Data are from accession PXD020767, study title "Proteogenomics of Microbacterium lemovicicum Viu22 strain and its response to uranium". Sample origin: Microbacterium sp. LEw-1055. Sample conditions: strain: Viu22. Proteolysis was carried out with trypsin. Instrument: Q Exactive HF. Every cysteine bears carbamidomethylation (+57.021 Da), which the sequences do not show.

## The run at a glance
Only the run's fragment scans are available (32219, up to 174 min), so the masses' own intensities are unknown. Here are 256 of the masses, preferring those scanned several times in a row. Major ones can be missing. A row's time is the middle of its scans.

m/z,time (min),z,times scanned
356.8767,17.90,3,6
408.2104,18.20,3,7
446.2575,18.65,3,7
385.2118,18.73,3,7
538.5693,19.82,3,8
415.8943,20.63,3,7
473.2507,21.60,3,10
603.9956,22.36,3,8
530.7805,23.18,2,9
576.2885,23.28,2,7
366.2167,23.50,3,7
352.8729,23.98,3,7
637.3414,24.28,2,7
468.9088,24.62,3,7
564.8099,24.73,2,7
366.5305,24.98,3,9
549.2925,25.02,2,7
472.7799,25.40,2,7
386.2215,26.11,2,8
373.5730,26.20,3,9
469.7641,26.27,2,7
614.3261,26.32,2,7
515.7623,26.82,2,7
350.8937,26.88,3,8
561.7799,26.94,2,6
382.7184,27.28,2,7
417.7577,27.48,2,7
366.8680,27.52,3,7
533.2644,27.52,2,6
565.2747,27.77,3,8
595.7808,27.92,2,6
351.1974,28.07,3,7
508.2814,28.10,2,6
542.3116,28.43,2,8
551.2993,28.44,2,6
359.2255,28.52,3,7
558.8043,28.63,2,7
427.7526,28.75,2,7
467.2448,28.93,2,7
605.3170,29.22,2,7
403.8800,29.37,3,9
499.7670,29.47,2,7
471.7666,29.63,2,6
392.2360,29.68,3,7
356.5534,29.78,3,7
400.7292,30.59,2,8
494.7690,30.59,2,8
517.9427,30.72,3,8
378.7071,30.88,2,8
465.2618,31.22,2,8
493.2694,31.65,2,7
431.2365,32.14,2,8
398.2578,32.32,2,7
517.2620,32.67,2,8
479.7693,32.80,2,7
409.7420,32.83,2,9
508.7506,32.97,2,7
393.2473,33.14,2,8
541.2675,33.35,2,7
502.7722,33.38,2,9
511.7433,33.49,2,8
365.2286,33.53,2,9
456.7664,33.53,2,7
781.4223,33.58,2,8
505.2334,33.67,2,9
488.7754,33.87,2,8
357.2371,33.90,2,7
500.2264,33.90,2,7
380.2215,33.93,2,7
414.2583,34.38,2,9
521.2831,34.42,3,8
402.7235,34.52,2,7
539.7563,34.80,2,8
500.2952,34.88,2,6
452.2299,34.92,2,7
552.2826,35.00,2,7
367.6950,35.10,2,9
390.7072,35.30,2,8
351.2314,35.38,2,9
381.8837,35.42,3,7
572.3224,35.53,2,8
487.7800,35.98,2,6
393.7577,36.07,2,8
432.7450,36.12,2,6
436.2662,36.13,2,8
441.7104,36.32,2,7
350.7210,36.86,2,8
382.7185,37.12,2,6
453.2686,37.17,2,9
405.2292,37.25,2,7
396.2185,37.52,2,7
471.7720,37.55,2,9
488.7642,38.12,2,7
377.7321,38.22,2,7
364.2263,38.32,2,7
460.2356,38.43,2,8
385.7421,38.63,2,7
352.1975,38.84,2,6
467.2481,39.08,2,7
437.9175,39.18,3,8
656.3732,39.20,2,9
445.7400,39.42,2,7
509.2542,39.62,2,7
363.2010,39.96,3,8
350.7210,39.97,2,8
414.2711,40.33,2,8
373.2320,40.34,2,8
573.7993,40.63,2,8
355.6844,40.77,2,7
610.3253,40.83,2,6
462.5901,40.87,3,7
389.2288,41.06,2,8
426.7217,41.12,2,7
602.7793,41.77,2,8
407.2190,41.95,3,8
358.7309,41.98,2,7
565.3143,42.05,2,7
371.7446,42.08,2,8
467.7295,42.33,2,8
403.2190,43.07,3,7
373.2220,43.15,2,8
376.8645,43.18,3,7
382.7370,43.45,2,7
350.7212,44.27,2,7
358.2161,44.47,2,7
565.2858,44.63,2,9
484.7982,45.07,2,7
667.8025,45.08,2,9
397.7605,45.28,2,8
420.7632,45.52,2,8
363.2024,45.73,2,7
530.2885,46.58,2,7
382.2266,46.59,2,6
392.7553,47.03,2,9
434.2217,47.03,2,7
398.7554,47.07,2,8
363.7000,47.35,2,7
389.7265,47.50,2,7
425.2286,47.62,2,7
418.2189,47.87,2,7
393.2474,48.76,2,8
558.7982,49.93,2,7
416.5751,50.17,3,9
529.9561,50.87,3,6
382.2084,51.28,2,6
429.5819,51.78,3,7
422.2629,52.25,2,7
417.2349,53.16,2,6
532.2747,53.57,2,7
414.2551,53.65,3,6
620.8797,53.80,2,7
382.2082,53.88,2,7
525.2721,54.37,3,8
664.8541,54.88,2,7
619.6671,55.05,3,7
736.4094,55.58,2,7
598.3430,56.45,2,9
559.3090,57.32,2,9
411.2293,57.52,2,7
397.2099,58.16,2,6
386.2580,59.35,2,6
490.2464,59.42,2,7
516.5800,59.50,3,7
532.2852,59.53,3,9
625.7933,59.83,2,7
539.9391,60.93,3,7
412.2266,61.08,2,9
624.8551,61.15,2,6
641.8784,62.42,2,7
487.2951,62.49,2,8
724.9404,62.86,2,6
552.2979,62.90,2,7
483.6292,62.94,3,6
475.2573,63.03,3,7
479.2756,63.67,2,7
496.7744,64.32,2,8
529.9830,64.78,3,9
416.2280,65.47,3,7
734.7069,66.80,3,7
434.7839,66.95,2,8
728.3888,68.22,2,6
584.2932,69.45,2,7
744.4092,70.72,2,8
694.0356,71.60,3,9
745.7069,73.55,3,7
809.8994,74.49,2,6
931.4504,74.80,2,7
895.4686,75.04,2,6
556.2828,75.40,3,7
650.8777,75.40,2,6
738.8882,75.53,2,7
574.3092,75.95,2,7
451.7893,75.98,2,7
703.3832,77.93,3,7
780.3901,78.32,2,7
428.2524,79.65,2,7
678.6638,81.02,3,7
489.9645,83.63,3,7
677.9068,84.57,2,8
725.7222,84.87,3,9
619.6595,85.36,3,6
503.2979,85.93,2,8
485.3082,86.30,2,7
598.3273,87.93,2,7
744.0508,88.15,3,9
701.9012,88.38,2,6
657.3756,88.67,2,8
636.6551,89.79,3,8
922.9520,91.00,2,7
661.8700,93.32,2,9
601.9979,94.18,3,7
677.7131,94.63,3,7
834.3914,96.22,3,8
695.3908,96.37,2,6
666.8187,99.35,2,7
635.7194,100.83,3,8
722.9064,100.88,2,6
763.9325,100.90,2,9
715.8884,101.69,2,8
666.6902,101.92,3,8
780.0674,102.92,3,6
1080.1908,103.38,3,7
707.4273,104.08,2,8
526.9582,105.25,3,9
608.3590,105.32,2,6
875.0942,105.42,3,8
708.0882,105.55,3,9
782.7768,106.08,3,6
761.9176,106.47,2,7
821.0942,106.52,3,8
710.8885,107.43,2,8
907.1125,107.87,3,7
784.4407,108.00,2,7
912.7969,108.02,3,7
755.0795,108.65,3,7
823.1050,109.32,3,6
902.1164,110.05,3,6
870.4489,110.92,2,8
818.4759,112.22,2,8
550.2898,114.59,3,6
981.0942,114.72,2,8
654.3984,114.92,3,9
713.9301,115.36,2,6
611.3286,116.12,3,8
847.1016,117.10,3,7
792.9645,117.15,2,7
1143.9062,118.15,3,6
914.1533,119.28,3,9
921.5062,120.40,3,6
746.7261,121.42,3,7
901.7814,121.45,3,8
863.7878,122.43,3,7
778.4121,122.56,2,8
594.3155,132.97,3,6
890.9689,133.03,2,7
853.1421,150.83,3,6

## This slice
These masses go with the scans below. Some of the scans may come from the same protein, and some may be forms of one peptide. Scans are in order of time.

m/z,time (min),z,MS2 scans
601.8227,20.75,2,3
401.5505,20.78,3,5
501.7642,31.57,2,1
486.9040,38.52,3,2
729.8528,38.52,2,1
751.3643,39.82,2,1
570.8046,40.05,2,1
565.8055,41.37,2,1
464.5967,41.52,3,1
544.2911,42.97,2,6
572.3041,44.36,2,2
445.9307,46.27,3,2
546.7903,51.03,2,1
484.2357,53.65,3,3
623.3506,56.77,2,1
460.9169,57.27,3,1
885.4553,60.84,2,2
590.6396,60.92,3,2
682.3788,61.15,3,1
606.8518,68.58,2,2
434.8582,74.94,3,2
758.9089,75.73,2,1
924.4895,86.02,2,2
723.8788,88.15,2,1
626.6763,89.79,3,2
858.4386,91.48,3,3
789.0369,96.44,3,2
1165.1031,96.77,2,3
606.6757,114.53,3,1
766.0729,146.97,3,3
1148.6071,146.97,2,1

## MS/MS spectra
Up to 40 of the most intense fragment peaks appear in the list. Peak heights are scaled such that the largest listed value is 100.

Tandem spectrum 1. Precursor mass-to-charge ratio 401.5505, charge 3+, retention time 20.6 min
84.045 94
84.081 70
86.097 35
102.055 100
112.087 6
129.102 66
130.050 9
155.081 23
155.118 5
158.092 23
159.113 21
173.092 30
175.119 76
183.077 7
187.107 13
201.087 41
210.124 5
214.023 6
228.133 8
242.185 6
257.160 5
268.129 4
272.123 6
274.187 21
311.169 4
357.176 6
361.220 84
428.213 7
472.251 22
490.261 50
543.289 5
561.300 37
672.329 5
Fragment assignments: 84.045 is immonium E-H2O | 84.081 is immonium K-NH3 | 86.097 is immonium L/I | 102.055 is immonium E | 112.087 is immonium R-NH3 | 158.092 is y1-NH3 | 159.113 is int(SV-CO) | 173.092 is int(AE-CO) | 175.119 is y1 | 183.077 is int(AE-H2O) | 187.107 is int(SV) | 201.087 is int(AE) | 242.185 is b2 | 272.123 is int(AEA) | 274.187 is y2 | 361.220 is y3 | 472.251 is y4-H2O | 490.261 is y4 | 543.289 is y5-H2O | 561.300 is y5 | 672.329 is y6-H2O
ID: LKAEAEAESVR - near certain

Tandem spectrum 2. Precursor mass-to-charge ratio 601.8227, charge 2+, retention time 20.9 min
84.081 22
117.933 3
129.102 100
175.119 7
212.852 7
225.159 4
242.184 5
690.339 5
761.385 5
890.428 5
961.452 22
Fragment assignments: 84.081 is immonium K-NH3 | 175.119 is y1 | 225.159 is b2-NH3 | 242.184 is b2 | 690.339 is y6 | 761.385 is y7 | 890.428 is y8 | 961.452 is y9
ID: LKAEAEAESVR - near certain

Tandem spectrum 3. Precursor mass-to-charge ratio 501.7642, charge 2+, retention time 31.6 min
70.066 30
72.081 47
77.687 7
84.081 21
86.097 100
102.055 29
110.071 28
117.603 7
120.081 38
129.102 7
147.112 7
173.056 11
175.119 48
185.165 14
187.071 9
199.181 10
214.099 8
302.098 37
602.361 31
Fragment assignments: 72.081 is immonium V | 102.055 is immonium E | 173.056 is b2 | 175.119 is y1 | 302.098 is b3 | 602.361 is y6
ID: DGEVVGTVAR - very likely

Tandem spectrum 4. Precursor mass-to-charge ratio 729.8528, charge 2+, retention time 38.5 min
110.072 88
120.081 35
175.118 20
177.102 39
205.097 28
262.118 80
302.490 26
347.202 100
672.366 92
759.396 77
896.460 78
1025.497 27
Fragment assignments: 110.072 is immonium H | 120.081 is immonium F | 175.118 is y1 | 177.102 is a2 | 205.097 is b2 | 262.118 is b3 | 347.202 is y3 | 672.366 is y6 | 759.396 is y7 | 896.460 is y8 | 1025.497 is y9
ID: GFGATEHSPIDATR - near certain

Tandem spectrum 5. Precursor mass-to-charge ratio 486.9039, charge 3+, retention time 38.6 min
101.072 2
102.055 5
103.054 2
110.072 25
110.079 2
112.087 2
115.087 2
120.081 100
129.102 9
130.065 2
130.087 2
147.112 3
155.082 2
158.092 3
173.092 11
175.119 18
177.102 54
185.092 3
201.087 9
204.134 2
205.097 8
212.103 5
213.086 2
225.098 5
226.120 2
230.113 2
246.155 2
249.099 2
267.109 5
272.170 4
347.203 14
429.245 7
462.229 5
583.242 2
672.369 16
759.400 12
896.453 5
Same neutral mass as scan 4, at another charge and at about the same time. Recurring here: scan 4's b2, y1, y3, y6, y7 and y8.
Fragment assignments: 102.055 is immonium E | 110.072 is immonium H | 112.087 is immonium R-NH3 | 120.081 is immonium F | 155.082 is int(AT-H2O) | 158.092 is y1-NH3 | 173.092 is int(AT) | 175.119 is y1 | 177.102 is a2 | 185.092 is int(SP) | 205.097 is b2 | 212.103 is int(GAT-H2O) | 225.098 is int(HS) | 230.113 is int(GAT) | 249.099 is int(EH-H2O) | 267.109 is int(EH) | 347.203 is y3 | 462.229 is y4 | 672.369 is y6 | 759.400 is y7 | 896.453 is y8
ID: GFGATEHSPIDATR - near certain

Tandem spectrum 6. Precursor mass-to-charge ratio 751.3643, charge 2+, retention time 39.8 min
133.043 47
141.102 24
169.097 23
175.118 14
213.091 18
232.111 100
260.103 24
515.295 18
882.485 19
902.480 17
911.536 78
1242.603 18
Fragment assignments: 133.043 is a1 | 141.102 is int(AP-CO) | 169.097 is int(AP) | 175.118 is y1 | 232.111 is a2 | 260.103 is b2 | 515.295 is y5 | 911.536 is y9 | 1242.603 is y12
ID: CVCGNPTVVATAPR - very likely

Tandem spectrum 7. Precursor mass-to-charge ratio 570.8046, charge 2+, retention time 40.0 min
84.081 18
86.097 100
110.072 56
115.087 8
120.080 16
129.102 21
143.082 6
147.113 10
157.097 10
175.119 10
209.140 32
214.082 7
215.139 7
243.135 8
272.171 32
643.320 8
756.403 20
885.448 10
Fragment assignments: 86.097 is immonium L/I | 115.087 is a2 | 143.082 is b2 | 175.119 is y1 | 215.139 is int(LE-CO) | 243.135 is int(LE) | 272.171 is y2 | 643.320 is y5 | 756.403 is y6 | 885.448 is y7
ID: AALELQNEPR - near certain

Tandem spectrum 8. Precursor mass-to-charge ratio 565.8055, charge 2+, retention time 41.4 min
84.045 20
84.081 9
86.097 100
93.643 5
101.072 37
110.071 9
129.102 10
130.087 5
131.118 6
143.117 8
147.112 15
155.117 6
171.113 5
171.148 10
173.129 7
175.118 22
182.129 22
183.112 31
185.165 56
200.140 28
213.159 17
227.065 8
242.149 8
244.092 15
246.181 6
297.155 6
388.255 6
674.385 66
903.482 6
Fragment assignments: none made
ID: unknown

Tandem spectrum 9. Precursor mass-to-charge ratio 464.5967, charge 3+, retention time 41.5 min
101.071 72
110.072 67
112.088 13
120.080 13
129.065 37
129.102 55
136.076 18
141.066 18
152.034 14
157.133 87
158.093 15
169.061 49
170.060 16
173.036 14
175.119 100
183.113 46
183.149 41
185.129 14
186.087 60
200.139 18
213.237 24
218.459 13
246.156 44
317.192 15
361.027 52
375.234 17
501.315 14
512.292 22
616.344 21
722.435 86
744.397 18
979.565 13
Fragment assignments: 101.071 is immonium Q | 110.072 is immonium H | 112.088 is immonium R-NH3 | 158.093 is a2 | 169.061 is b2-NH3 | 175.119 is y1 | 186.087 is b2 | 375.234 is y3 | 512.292 is y4 | 722.435 is y6 | 979.565 is y9
ID: GQQVASVPIHSLR - near certain
Another precursor seems to contribute: AIQDALAAR (2+), giving 185.129 is b2 | 246.156 is y2 | 317.192 is y3 | 501.315 is y5 | 616.344 is y6 | 744.397 is y7

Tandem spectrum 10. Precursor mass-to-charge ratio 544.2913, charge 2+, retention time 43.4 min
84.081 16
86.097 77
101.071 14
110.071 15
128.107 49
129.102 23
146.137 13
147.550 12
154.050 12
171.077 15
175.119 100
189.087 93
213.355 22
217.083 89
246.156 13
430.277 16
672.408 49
Fragment assignments: 86.097 is immonium L/I | 101.071 is immonium Q | 175.119 is y1 | 189.087 is a2 | 217.083 is b2 | 246.156 is y2 | 430.277 is y4 | 672.408 is y6
ID: SEAQELALAR - near certain

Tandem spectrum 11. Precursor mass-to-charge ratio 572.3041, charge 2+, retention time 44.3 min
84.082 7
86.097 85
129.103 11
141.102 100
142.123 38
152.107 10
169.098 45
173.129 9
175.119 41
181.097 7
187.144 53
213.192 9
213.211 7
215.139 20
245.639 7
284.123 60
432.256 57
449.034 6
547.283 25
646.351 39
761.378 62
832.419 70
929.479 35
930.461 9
Fragment assignments: 86.097 is immonium L/I | 141.102 is int(PA-CO) | 169.098 is int(PA) | 175.119 is y1 | 187.144 is a2 | 215.139 is b2 | 284.123 is int(PAD) | 432.256 is y4 | 547.283 is y5 | 646.351 is y6 | 761.378 is y7 | 832.419 is y8
ID: LTPADVDGTVR - near certain

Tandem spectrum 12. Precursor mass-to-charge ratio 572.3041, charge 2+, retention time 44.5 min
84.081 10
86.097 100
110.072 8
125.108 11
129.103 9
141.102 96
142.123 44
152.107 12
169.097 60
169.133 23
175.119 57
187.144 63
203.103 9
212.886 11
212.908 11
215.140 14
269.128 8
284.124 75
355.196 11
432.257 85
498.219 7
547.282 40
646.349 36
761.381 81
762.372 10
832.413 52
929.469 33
The same precursor as scan 11 and at about the same time. The peaks in common include scan 11's b2, y1, y4, y5, y6, y7 and y8.
Fragment assignments: 86.097 is immonium L/I | 141.102 is int(PA-CO) | 169.097 is int(PA) | 175.119 is y1 | 187.144 is a2 | 215.140 is b2 | 284.124 is int(PAD) | 432.257 is y4 | 498.219 is int(PADVD) | 547.282 is y5 | 646.349 is y6 | 761.381 is y7 | 832.413 is y8 | 929.469 is y9
ID: LTPADVDGTVR - near certain

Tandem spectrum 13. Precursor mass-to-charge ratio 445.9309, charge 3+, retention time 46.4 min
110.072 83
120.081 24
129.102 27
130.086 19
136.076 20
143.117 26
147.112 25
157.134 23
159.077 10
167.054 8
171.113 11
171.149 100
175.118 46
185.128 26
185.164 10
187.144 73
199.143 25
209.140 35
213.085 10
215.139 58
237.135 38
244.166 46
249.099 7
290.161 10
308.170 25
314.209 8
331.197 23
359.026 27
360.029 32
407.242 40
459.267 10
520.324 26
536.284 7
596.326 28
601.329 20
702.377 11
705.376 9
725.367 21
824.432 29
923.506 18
Fragment assignments: 110.072 is immonium H | 171.149 is a2 | 175.118 is y1 | 199.143 is b2 | 314.209 is int(VTL) | 459.267 is y4 | 596.326 is y5 | 725.367 is y6 | 824.432 is y7 | 923.506 is y8
ID: VVTLVVEHAVNR - near certain
Another precursor seems to contribute: HVAVLLTGNVSPK (3+), giving 147.112 is y1 | 237.135 is b2 | 244.166 is y2 | 308.170 is b3 | 331.197 is y3 | 407.242 is b4 | 520.324 is b5 | 601.329 is y6 | 702.377 is y7

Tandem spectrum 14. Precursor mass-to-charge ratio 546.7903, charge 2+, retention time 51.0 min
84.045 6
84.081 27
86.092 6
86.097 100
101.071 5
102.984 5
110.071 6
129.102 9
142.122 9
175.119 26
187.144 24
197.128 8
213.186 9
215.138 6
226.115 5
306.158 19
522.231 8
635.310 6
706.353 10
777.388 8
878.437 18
Fragment assignments: 84.045 is immonium E-H2O | 86.097 is immonium L/I | 175.119 is y1 | 187.144 is a2 | 197.128 is b2-H2O | 215.138 is b2 | 306.158 is y2 | 522.231 is y4 | 635.310 is y5 | 706.353 is y6 | 777.388 is y7 | 878.437 is y8
ID: ITTAALSEMR - near certain

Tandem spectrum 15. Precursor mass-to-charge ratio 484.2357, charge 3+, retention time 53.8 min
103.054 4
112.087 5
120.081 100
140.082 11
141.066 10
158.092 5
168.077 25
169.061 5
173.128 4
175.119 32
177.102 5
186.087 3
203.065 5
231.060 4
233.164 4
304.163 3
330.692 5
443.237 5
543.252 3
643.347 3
Fragment assignments: 112.087 is immonium R-NH3 | 120.081 is immonium F | 158.092 is a2 | 168.077 is b2-H2O | 169.061 is b2-NH3 | 175.119 is y1 | 186.087 is b2 | 203.065 is int(DS) | 231.060 is int(DD) | 304.163 is y2 | 330.692 is y5(2+) | 443.237 is y3-NH3 | 543.252 is b5-H2O | 643.347 is y5-NH3
ID: QGFLDDDSLRER - very likely

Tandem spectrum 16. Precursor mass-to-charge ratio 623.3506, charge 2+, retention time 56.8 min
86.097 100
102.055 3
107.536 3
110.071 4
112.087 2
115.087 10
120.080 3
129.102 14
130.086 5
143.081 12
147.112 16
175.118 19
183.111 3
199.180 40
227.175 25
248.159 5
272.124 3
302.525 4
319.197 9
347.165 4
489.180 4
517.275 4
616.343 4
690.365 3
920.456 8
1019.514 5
Fragment assignments: 86.097 is immonium L/I | 102.055 is immonium E | 129.102 is y1-H2O | 130.086 is y1-NH3 | 147.112 is y1 | 199.180 is a2 | 227.175 is b2 | 319.197 is y3 | 489.180 is int(TEEE) | 690.365 is y6 | 920.456 is y8 | 1019.514 is y9
ID: ILVTEEEITAK - near certain

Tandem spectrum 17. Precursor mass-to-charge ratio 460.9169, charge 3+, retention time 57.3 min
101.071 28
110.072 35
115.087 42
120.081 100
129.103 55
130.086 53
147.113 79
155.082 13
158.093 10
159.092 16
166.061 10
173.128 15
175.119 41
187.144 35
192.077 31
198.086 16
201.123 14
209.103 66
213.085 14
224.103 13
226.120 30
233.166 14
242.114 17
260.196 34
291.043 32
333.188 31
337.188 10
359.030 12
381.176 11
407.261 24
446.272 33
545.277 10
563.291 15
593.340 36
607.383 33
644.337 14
Fragment assignments: 101.071 is immonium Q | 110.072 is immonium H | 120.081 is immonium F | 158.093 is y1-NH3 | 175.119 is y1 | 209.103 is b2 | 224.103 is int(PGS-H2O) | 242.114 is int(PGS) | 333.188 is y3 | 446.272 is y4 | 545.277 is b6-H2O | 563.291 is b6 | 593.340 is y5 | 644.337 is int(PQFITG)
ID: AHPGSLPQFITGR - near certain

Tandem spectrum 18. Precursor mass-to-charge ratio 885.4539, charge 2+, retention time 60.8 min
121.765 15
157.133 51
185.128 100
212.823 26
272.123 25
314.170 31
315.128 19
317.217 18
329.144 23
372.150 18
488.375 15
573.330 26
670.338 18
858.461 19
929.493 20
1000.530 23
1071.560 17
Fragment assignments: 157.133 is a2 | 185.128 is b2 | 272.123 is int(AEA) | 314.170 is b3 | 315.128 is int(AQD) | 317.217 is y3 | 329.144 is int(EAQ) | 573.330 is y7 | 670.338 is y8-H2O | 858.461 is y10 | 929.493 is y11 | 1000.530 is y12 | 1071.560 is y13
ID: LAEAQDAAAAAVDGGAAVAK - very likely

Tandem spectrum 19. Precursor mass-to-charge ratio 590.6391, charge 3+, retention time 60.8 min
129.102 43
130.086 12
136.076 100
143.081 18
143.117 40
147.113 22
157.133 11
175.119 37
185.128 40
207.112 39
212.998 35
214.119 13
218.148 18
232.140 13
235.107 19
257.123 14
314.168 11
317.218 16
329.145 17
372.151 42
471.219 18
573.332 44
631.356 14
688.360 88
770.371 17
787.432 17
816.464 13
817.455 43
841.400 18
Same neutral mass as scan 18, at another charge and at about the same time. Shared peaks include that scan's b2, b3, y3 and y7.
Fragment assignments: 129.102 is y1-H2O | 130.086 is y1-NH3 | 147.113 is y1 | 157.133 is a2 | 185.128 is b2 | 214.119 is int(AAA) | 218.148 is y2 | 257.123 is int(GGAA) | 314.168 is b3 | 317.218 is y3 | 329.145 is int(EAQ) | 573.332 is y7 | 688.360 is y8 | 770.371 is b8 | 787.432 is y9 | 841.400 is b9
ID: LAEAQDAAAAAVDGGAAVAK - near certain

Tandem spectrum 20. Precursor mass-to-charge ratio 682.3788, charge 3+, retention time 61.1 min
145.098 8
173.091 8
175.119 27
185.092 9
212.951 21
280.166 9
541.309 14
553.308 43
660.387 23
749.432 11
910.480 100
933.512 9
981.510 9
Fragment assignments: 145.098 is int(TA-CO) | 173.091 is int(TA) | 175.119 is y1 | 541.309 is y5 | 553.308 is b5 | 749.432 is b7 | 910.480 is y9 | 933.512 is b9-H2O | 981.510 is y10
ID: RPDALPVTTLAPGTNPTAPR - very likely

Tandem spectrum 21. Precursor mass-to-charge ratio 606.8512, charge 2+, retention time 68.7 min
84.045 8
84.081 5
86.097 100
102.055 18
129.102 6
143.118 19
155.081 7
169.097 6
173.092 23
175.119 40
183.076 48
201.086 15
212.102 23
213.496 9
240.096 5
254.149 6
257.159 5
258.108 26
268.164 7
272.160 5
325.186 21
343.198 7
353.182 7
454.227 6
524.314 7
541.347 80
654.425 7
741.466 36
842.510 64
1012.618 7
Fragment assignments: 84.045 is immonium E-H2O | 86.097 is immonium L/I | 102.055 is a1 | 169.097 is int(PA) | 173.092 is a2 | 175.119 is y1 | 183.076 is b2-H2O | 201.086 is b2 | 240.096 is b3-H2O | 254.149 is int(GLT-H2O) | 257.159 is y2-NH3 | 258.108 is b3 | 268.164 is int(PAV) | 272.160 is int(GLT) | 343.198 is int(AGLT) | 353.182 is b4-H2O | 454.227 is b5-H2O | 524.314 is y5-NH3 | 541.347 is y5 | 654.425 is y6 | 741.466 is y7 | 842.510 is y8 | 1012.618 is y10
ID: EAGLTSIPAVVR - near certain

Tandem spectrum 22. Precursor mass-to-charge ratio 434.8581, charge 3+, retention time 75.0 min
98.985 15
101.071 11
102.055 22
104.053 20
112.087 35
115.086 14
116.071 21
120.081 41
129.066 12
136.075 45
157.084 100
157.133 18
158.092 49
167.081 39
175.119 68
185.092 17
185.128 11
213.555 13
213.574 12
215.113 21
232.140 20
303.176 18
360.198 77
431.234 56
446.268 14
Fragment assignments: none made
ID: no peptide assigned

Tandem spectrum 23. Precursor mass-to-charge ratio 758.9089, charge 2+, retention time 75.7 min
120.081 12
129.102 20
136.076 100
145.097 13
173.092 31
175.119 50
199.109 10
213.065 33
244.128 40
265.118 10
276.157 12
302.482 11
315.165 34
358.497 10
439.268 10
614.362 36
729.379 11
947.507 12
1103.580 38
Fragment assignments: 120.081 is immonium F | 145.097 is a2 | 173.092 is b2 | 175.119 is y1 | 199.109 is int(TP) | 244.128 is b3 | 315.165 is b4 | 439.268 is y4-NH3 | 614.362 is y6 | 729.379 is y7 | 1103.580 is y11
ID: TAAAVGVAFDGTPLAR - near certain

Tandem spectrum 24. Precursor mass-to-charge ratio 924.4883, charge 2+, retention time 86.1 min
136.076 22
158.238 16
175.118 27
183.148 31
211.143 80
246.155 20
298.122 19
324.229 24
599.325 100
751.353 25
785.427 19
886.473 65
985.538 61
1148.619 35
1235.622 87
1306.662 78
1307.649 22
Fragment assignments: 136.076 is immonium Y | 175.118 is y1 | 183.148 is int(PL-CO) | 211.143 is int(PL) | 298.122 is b3-H2O | 324.229 is int(PLL) | 599.325 is y5 | 785.427 is y7 | 886.473 is y8 | 985.538 is y9 | 1148.619 is y10 | 1235.622 is y11 | 1306.662 is y12
ID: MSPLLASYVTSVPAQQR - near certain

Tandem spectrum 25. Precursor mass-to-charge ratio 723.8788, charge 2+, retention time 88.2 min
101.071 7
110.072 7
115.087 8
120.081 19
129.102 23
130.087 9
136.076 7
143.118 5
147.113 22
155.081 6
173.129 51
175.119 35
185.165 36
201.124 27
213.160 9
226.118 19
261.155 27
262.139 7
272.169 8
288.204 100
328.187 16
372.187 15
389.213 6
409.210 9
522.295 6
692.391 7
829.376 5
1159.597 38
Fragment assignments: none made
ID: unidentified

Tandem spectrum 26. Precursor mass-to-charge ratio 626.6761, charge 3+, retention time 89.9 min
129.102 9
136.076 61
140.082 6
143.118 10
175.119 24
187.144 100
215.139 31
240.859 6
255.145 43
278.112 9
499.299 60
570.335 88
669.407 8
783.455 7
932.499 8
Fragment assignments: 136.076 is immonium Y | 175.119 is y1 | 187.144 is a2 | 215.139 is b2 | 255.145 is y2-NH3 | 278.112 is int(YN) | 499.299 is y5 | 570.335 is y6 | 669.407 is y7 | 783.455 is y8 | 932.499 is b8
ID: TLVDKDIFYNVAGGLPR - very likely

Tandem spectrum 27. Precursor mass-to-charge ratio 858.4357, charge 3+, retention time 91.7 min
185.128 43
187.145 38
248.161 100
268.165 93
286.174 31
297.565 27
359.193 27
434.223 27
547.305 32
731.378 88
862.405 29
Fragment assignments: 185.128 is b2 | 248.161 is y2 | 268.165 is b3-H2O | 286.174 is b3 | 359.193 is y3-H2O | 434.223 is y4 | 547.305 is y5 | 862.405 is y8
ID: ALTVTLEEPRPFEIDGEEIGETK - very likely

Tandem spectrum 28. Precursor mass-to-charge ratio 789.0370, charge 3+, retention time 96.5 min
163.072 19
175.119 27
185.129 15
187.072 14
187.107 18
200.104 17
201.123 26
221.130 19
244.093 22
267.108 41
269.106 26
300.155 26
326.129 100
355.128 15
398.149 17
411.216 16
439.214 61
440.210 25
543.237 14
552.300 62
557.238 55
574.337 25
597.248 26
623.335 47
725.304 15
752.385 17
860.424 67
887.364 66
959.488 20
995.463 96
Fragment assignments: 163.072 is y2 | 185.129 is int(IA) | 187.072 is int(AD) | 200.104 is int(AQ) | 244.093 is int(QD) | 267.108 is int(HE) | 269.106 is int(MH) | 300.155 is int(DLA) | 326.129 is b3 | 398.149 is int(MHE) | 411.216 is a4 | 439.214 is b4 | 552.300 is b5 | 557.238 is y6 | 623.335 is b6 | 752.385 is b7 | 887.364 is y9 | 995.463 is b9
ID: MGHIIAEQDLADAIAQMHEGAGS - very likely

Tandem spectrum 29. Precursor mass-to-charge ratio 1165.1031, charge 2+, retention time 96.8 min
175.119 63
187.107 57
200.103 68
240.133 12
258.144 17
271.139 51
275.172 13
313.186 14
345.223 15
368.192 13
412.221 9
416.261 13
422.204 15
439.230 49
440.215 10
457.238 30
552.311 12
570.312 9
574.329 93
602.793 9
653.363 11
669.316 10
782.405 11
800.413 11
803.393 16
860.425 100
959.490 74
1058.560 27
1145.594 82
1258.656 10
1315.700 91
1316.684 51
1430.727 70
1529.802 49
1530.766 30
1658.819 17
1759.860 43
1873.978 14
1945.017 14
Fragment assignments: 175.119 is y1 | 187.107 is b2 | 200.103 is int(AQ) | 240.133 is b3-H2O | 258.144 is b3 | 271.139 is int(AQA) | 313.186 is int(QAL) | 345.223 is y3 | 368.192 is b4-H2O | 416.261 is y4 | 439.230 is b5-H2O | 440.215 is b5-NH3 | 457.238 is b5 | 552.311 is b6-H2O | 574.329 is y6 | 653.363 is b7-H2O | 782.405 is b8-H2O | 800.413 is b8 | 803.393 is y9 | 860.425 is y10 | 959.490 is y11 | 1058.560 is y12 | 1145.594 is y13 | 1258.656 is y14 | 1315.700 is y15 | 1430.727 is y16 | 1529.802 is y17 | 1658.819 is y18 | 1759.860 is y19
ID: SVAQALTEVDGLSVVGGGDSAAAVR - near certain

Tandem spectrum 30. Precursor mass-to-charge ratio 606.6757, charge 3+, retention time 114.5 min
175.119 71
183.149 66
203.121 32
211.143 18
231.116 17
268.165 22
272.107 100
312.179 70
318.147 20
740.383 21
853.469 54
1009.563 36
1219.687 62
Fragment assignments: 175.119 is y1 | 183.149 is int(LP-CO) | 203.121 is int(MV-CO) | 211.143 is int(LP) | 231.116 is int(MV) | 268.165 is int(PLG) | 272.107 is b3-H2O | 312.179 is y2 | 318.147 is int(SMV) | 740.383 is y5 | 853.469 is y6 | 1009.563 is y8 | 1219.687 is y10
ID: ASMVLPPLGVLWLEHR - very likely

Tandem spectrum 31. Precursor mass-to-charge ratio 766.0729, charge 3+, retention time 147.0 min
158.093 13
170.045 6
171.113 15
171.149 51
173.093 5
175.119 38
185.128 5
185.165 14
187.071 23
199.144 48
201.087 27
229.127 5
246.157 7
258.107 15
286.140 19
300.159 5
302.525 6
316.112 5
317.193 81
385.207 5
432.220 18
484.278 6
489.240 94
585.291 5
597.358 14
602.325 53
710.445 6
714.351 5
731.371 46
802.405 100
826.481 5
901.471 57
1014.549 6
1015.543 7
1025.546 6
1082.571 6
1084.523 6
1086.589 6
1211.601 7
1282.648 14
Fragment assignments: 158.093 is y1-NH3 | 171.113 is int(IG) | 171.149 is a2 | 173.093 is int(AE-CO) | 175.119 is y1 | 185.128 is int(AL) | 187.071 is int(DA) | 199.144 is b2 | 201.087 is int(AE) | 229.127 is y2-NH3 | 246.157 is y2 | 258.107 is int(AEG) | 286.140 is int(IGD) | 316.112 is int(DAE) | 317.193 is y3 | 385.207 is int(VIGD) | 432.220 is y4 | 484.278 is b5 | 489.240 is y5 | 585.291 is y6-NH3 | 597.358 is b6 | 602.325 is y6 | 710.445 is b7 | 731.371 is y7 | 802.405 is y8 | 901.471 is y9 | 1014.549 is y10 | 1025.546 is b10 | 1082.571 is b11 | 1211.601 is b12 | 1282.648 is b13
ID: VVIGDLLDAEGEALVAELGDAAR - near certain

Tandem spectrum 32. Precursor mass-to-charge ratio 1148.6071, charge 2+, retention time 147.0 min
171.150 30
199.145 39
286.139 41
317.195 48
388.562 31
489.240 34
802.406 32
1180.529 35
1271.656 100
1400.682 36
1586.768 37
The same neutral mass as scan 31, at another charge and at about the same time. Shared peaks include that scan's b2, y3, y5 and y8.
Fragment assignments: 171.150 is a2 | 199.145 is b2 | 286.139 is int(IGD) | 317.195 is y3 | 489.240 is y5 | 802.406 is y8 | 1271.656 is y13 | 1400.682 is y14 | 1586.768 is y16
ID: VVIGDLLDAEGEALVAELGDAAR - very likely

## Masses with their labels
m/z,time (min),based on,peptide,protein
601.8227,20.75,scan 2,LKAEAEAESVR,-
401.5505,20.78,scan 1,LKAEAEAESVR,-
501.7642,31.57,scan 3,DGEVVGTVAR,-
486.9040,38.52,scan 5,GFGATEHSPIDATR,-
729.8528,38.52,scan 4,GFGATEHSPIDATR,-
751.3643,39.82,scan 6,CVCGNPTVVATAPR,-
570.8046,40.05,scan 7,AALELQNEPR,-
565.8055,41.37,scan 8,unknown,-
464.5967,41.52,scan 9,GQQVASVPIHSLR,-
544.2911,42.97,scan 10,SEAQELALAR,-
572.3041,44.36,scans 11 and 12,LTPADVDGTVR,ffh
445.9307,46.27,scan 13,VVTLVVEHAVNR,AAA family ATPase (A0A2T7WNH3)
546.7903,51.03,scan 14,ITTAALSEMR,-
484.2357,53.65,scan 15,QGFLDDDSLRER,-
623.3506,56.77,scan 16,ILVTEEEITAK,-
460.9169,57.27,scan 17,AHPGSLPQFITGR,AAA family ATPase (A0A2T7WNH3)
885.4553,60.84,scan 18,LAEAQDAAAAAVDGGAAVAK,-
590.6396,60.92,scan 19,LAEAQDAAAAAVDGGAAVAK,-
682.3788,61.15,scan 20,RPDALPVTTLAPGTNPTAPR,-
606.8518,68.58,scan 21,EAGLTSIPAVVR,-
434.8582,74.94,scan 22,unknown,-
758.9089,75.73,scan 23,TAAAVGVAFDGTPLAR,-
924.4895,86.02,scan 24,MSPLLASYVTSVPAQQR,-
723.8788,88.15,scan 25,unknown,-
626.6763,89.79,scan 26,TLVDKDIFYNVAGGLPR,-
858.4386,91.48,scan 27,ALTVTLEEPRPFEIDGEEIGETK,-
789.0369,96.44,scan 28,MGHIIAEQDLADAIAQMHEGAGS,-
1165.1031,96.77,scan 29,SVAQALTEVDGLSVVGGGDSAAAVR,-
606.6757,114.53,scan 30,ASMVLPPLGVLWLEHR,-
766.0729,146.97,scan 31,VVIGDLLDAEGEALVAELGDAAR,-
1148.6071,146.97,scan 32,VVIGDLLDAEGEALVAELGDAAR,-

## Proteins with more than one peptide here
- Scans 13 and 17: 2 peptides of AAA family ATPase (DC432_05795, A0A2T7WNH3, Microbacterium testaceum). These scans cover residues 67-79 and 968-979 of its 1235 residues.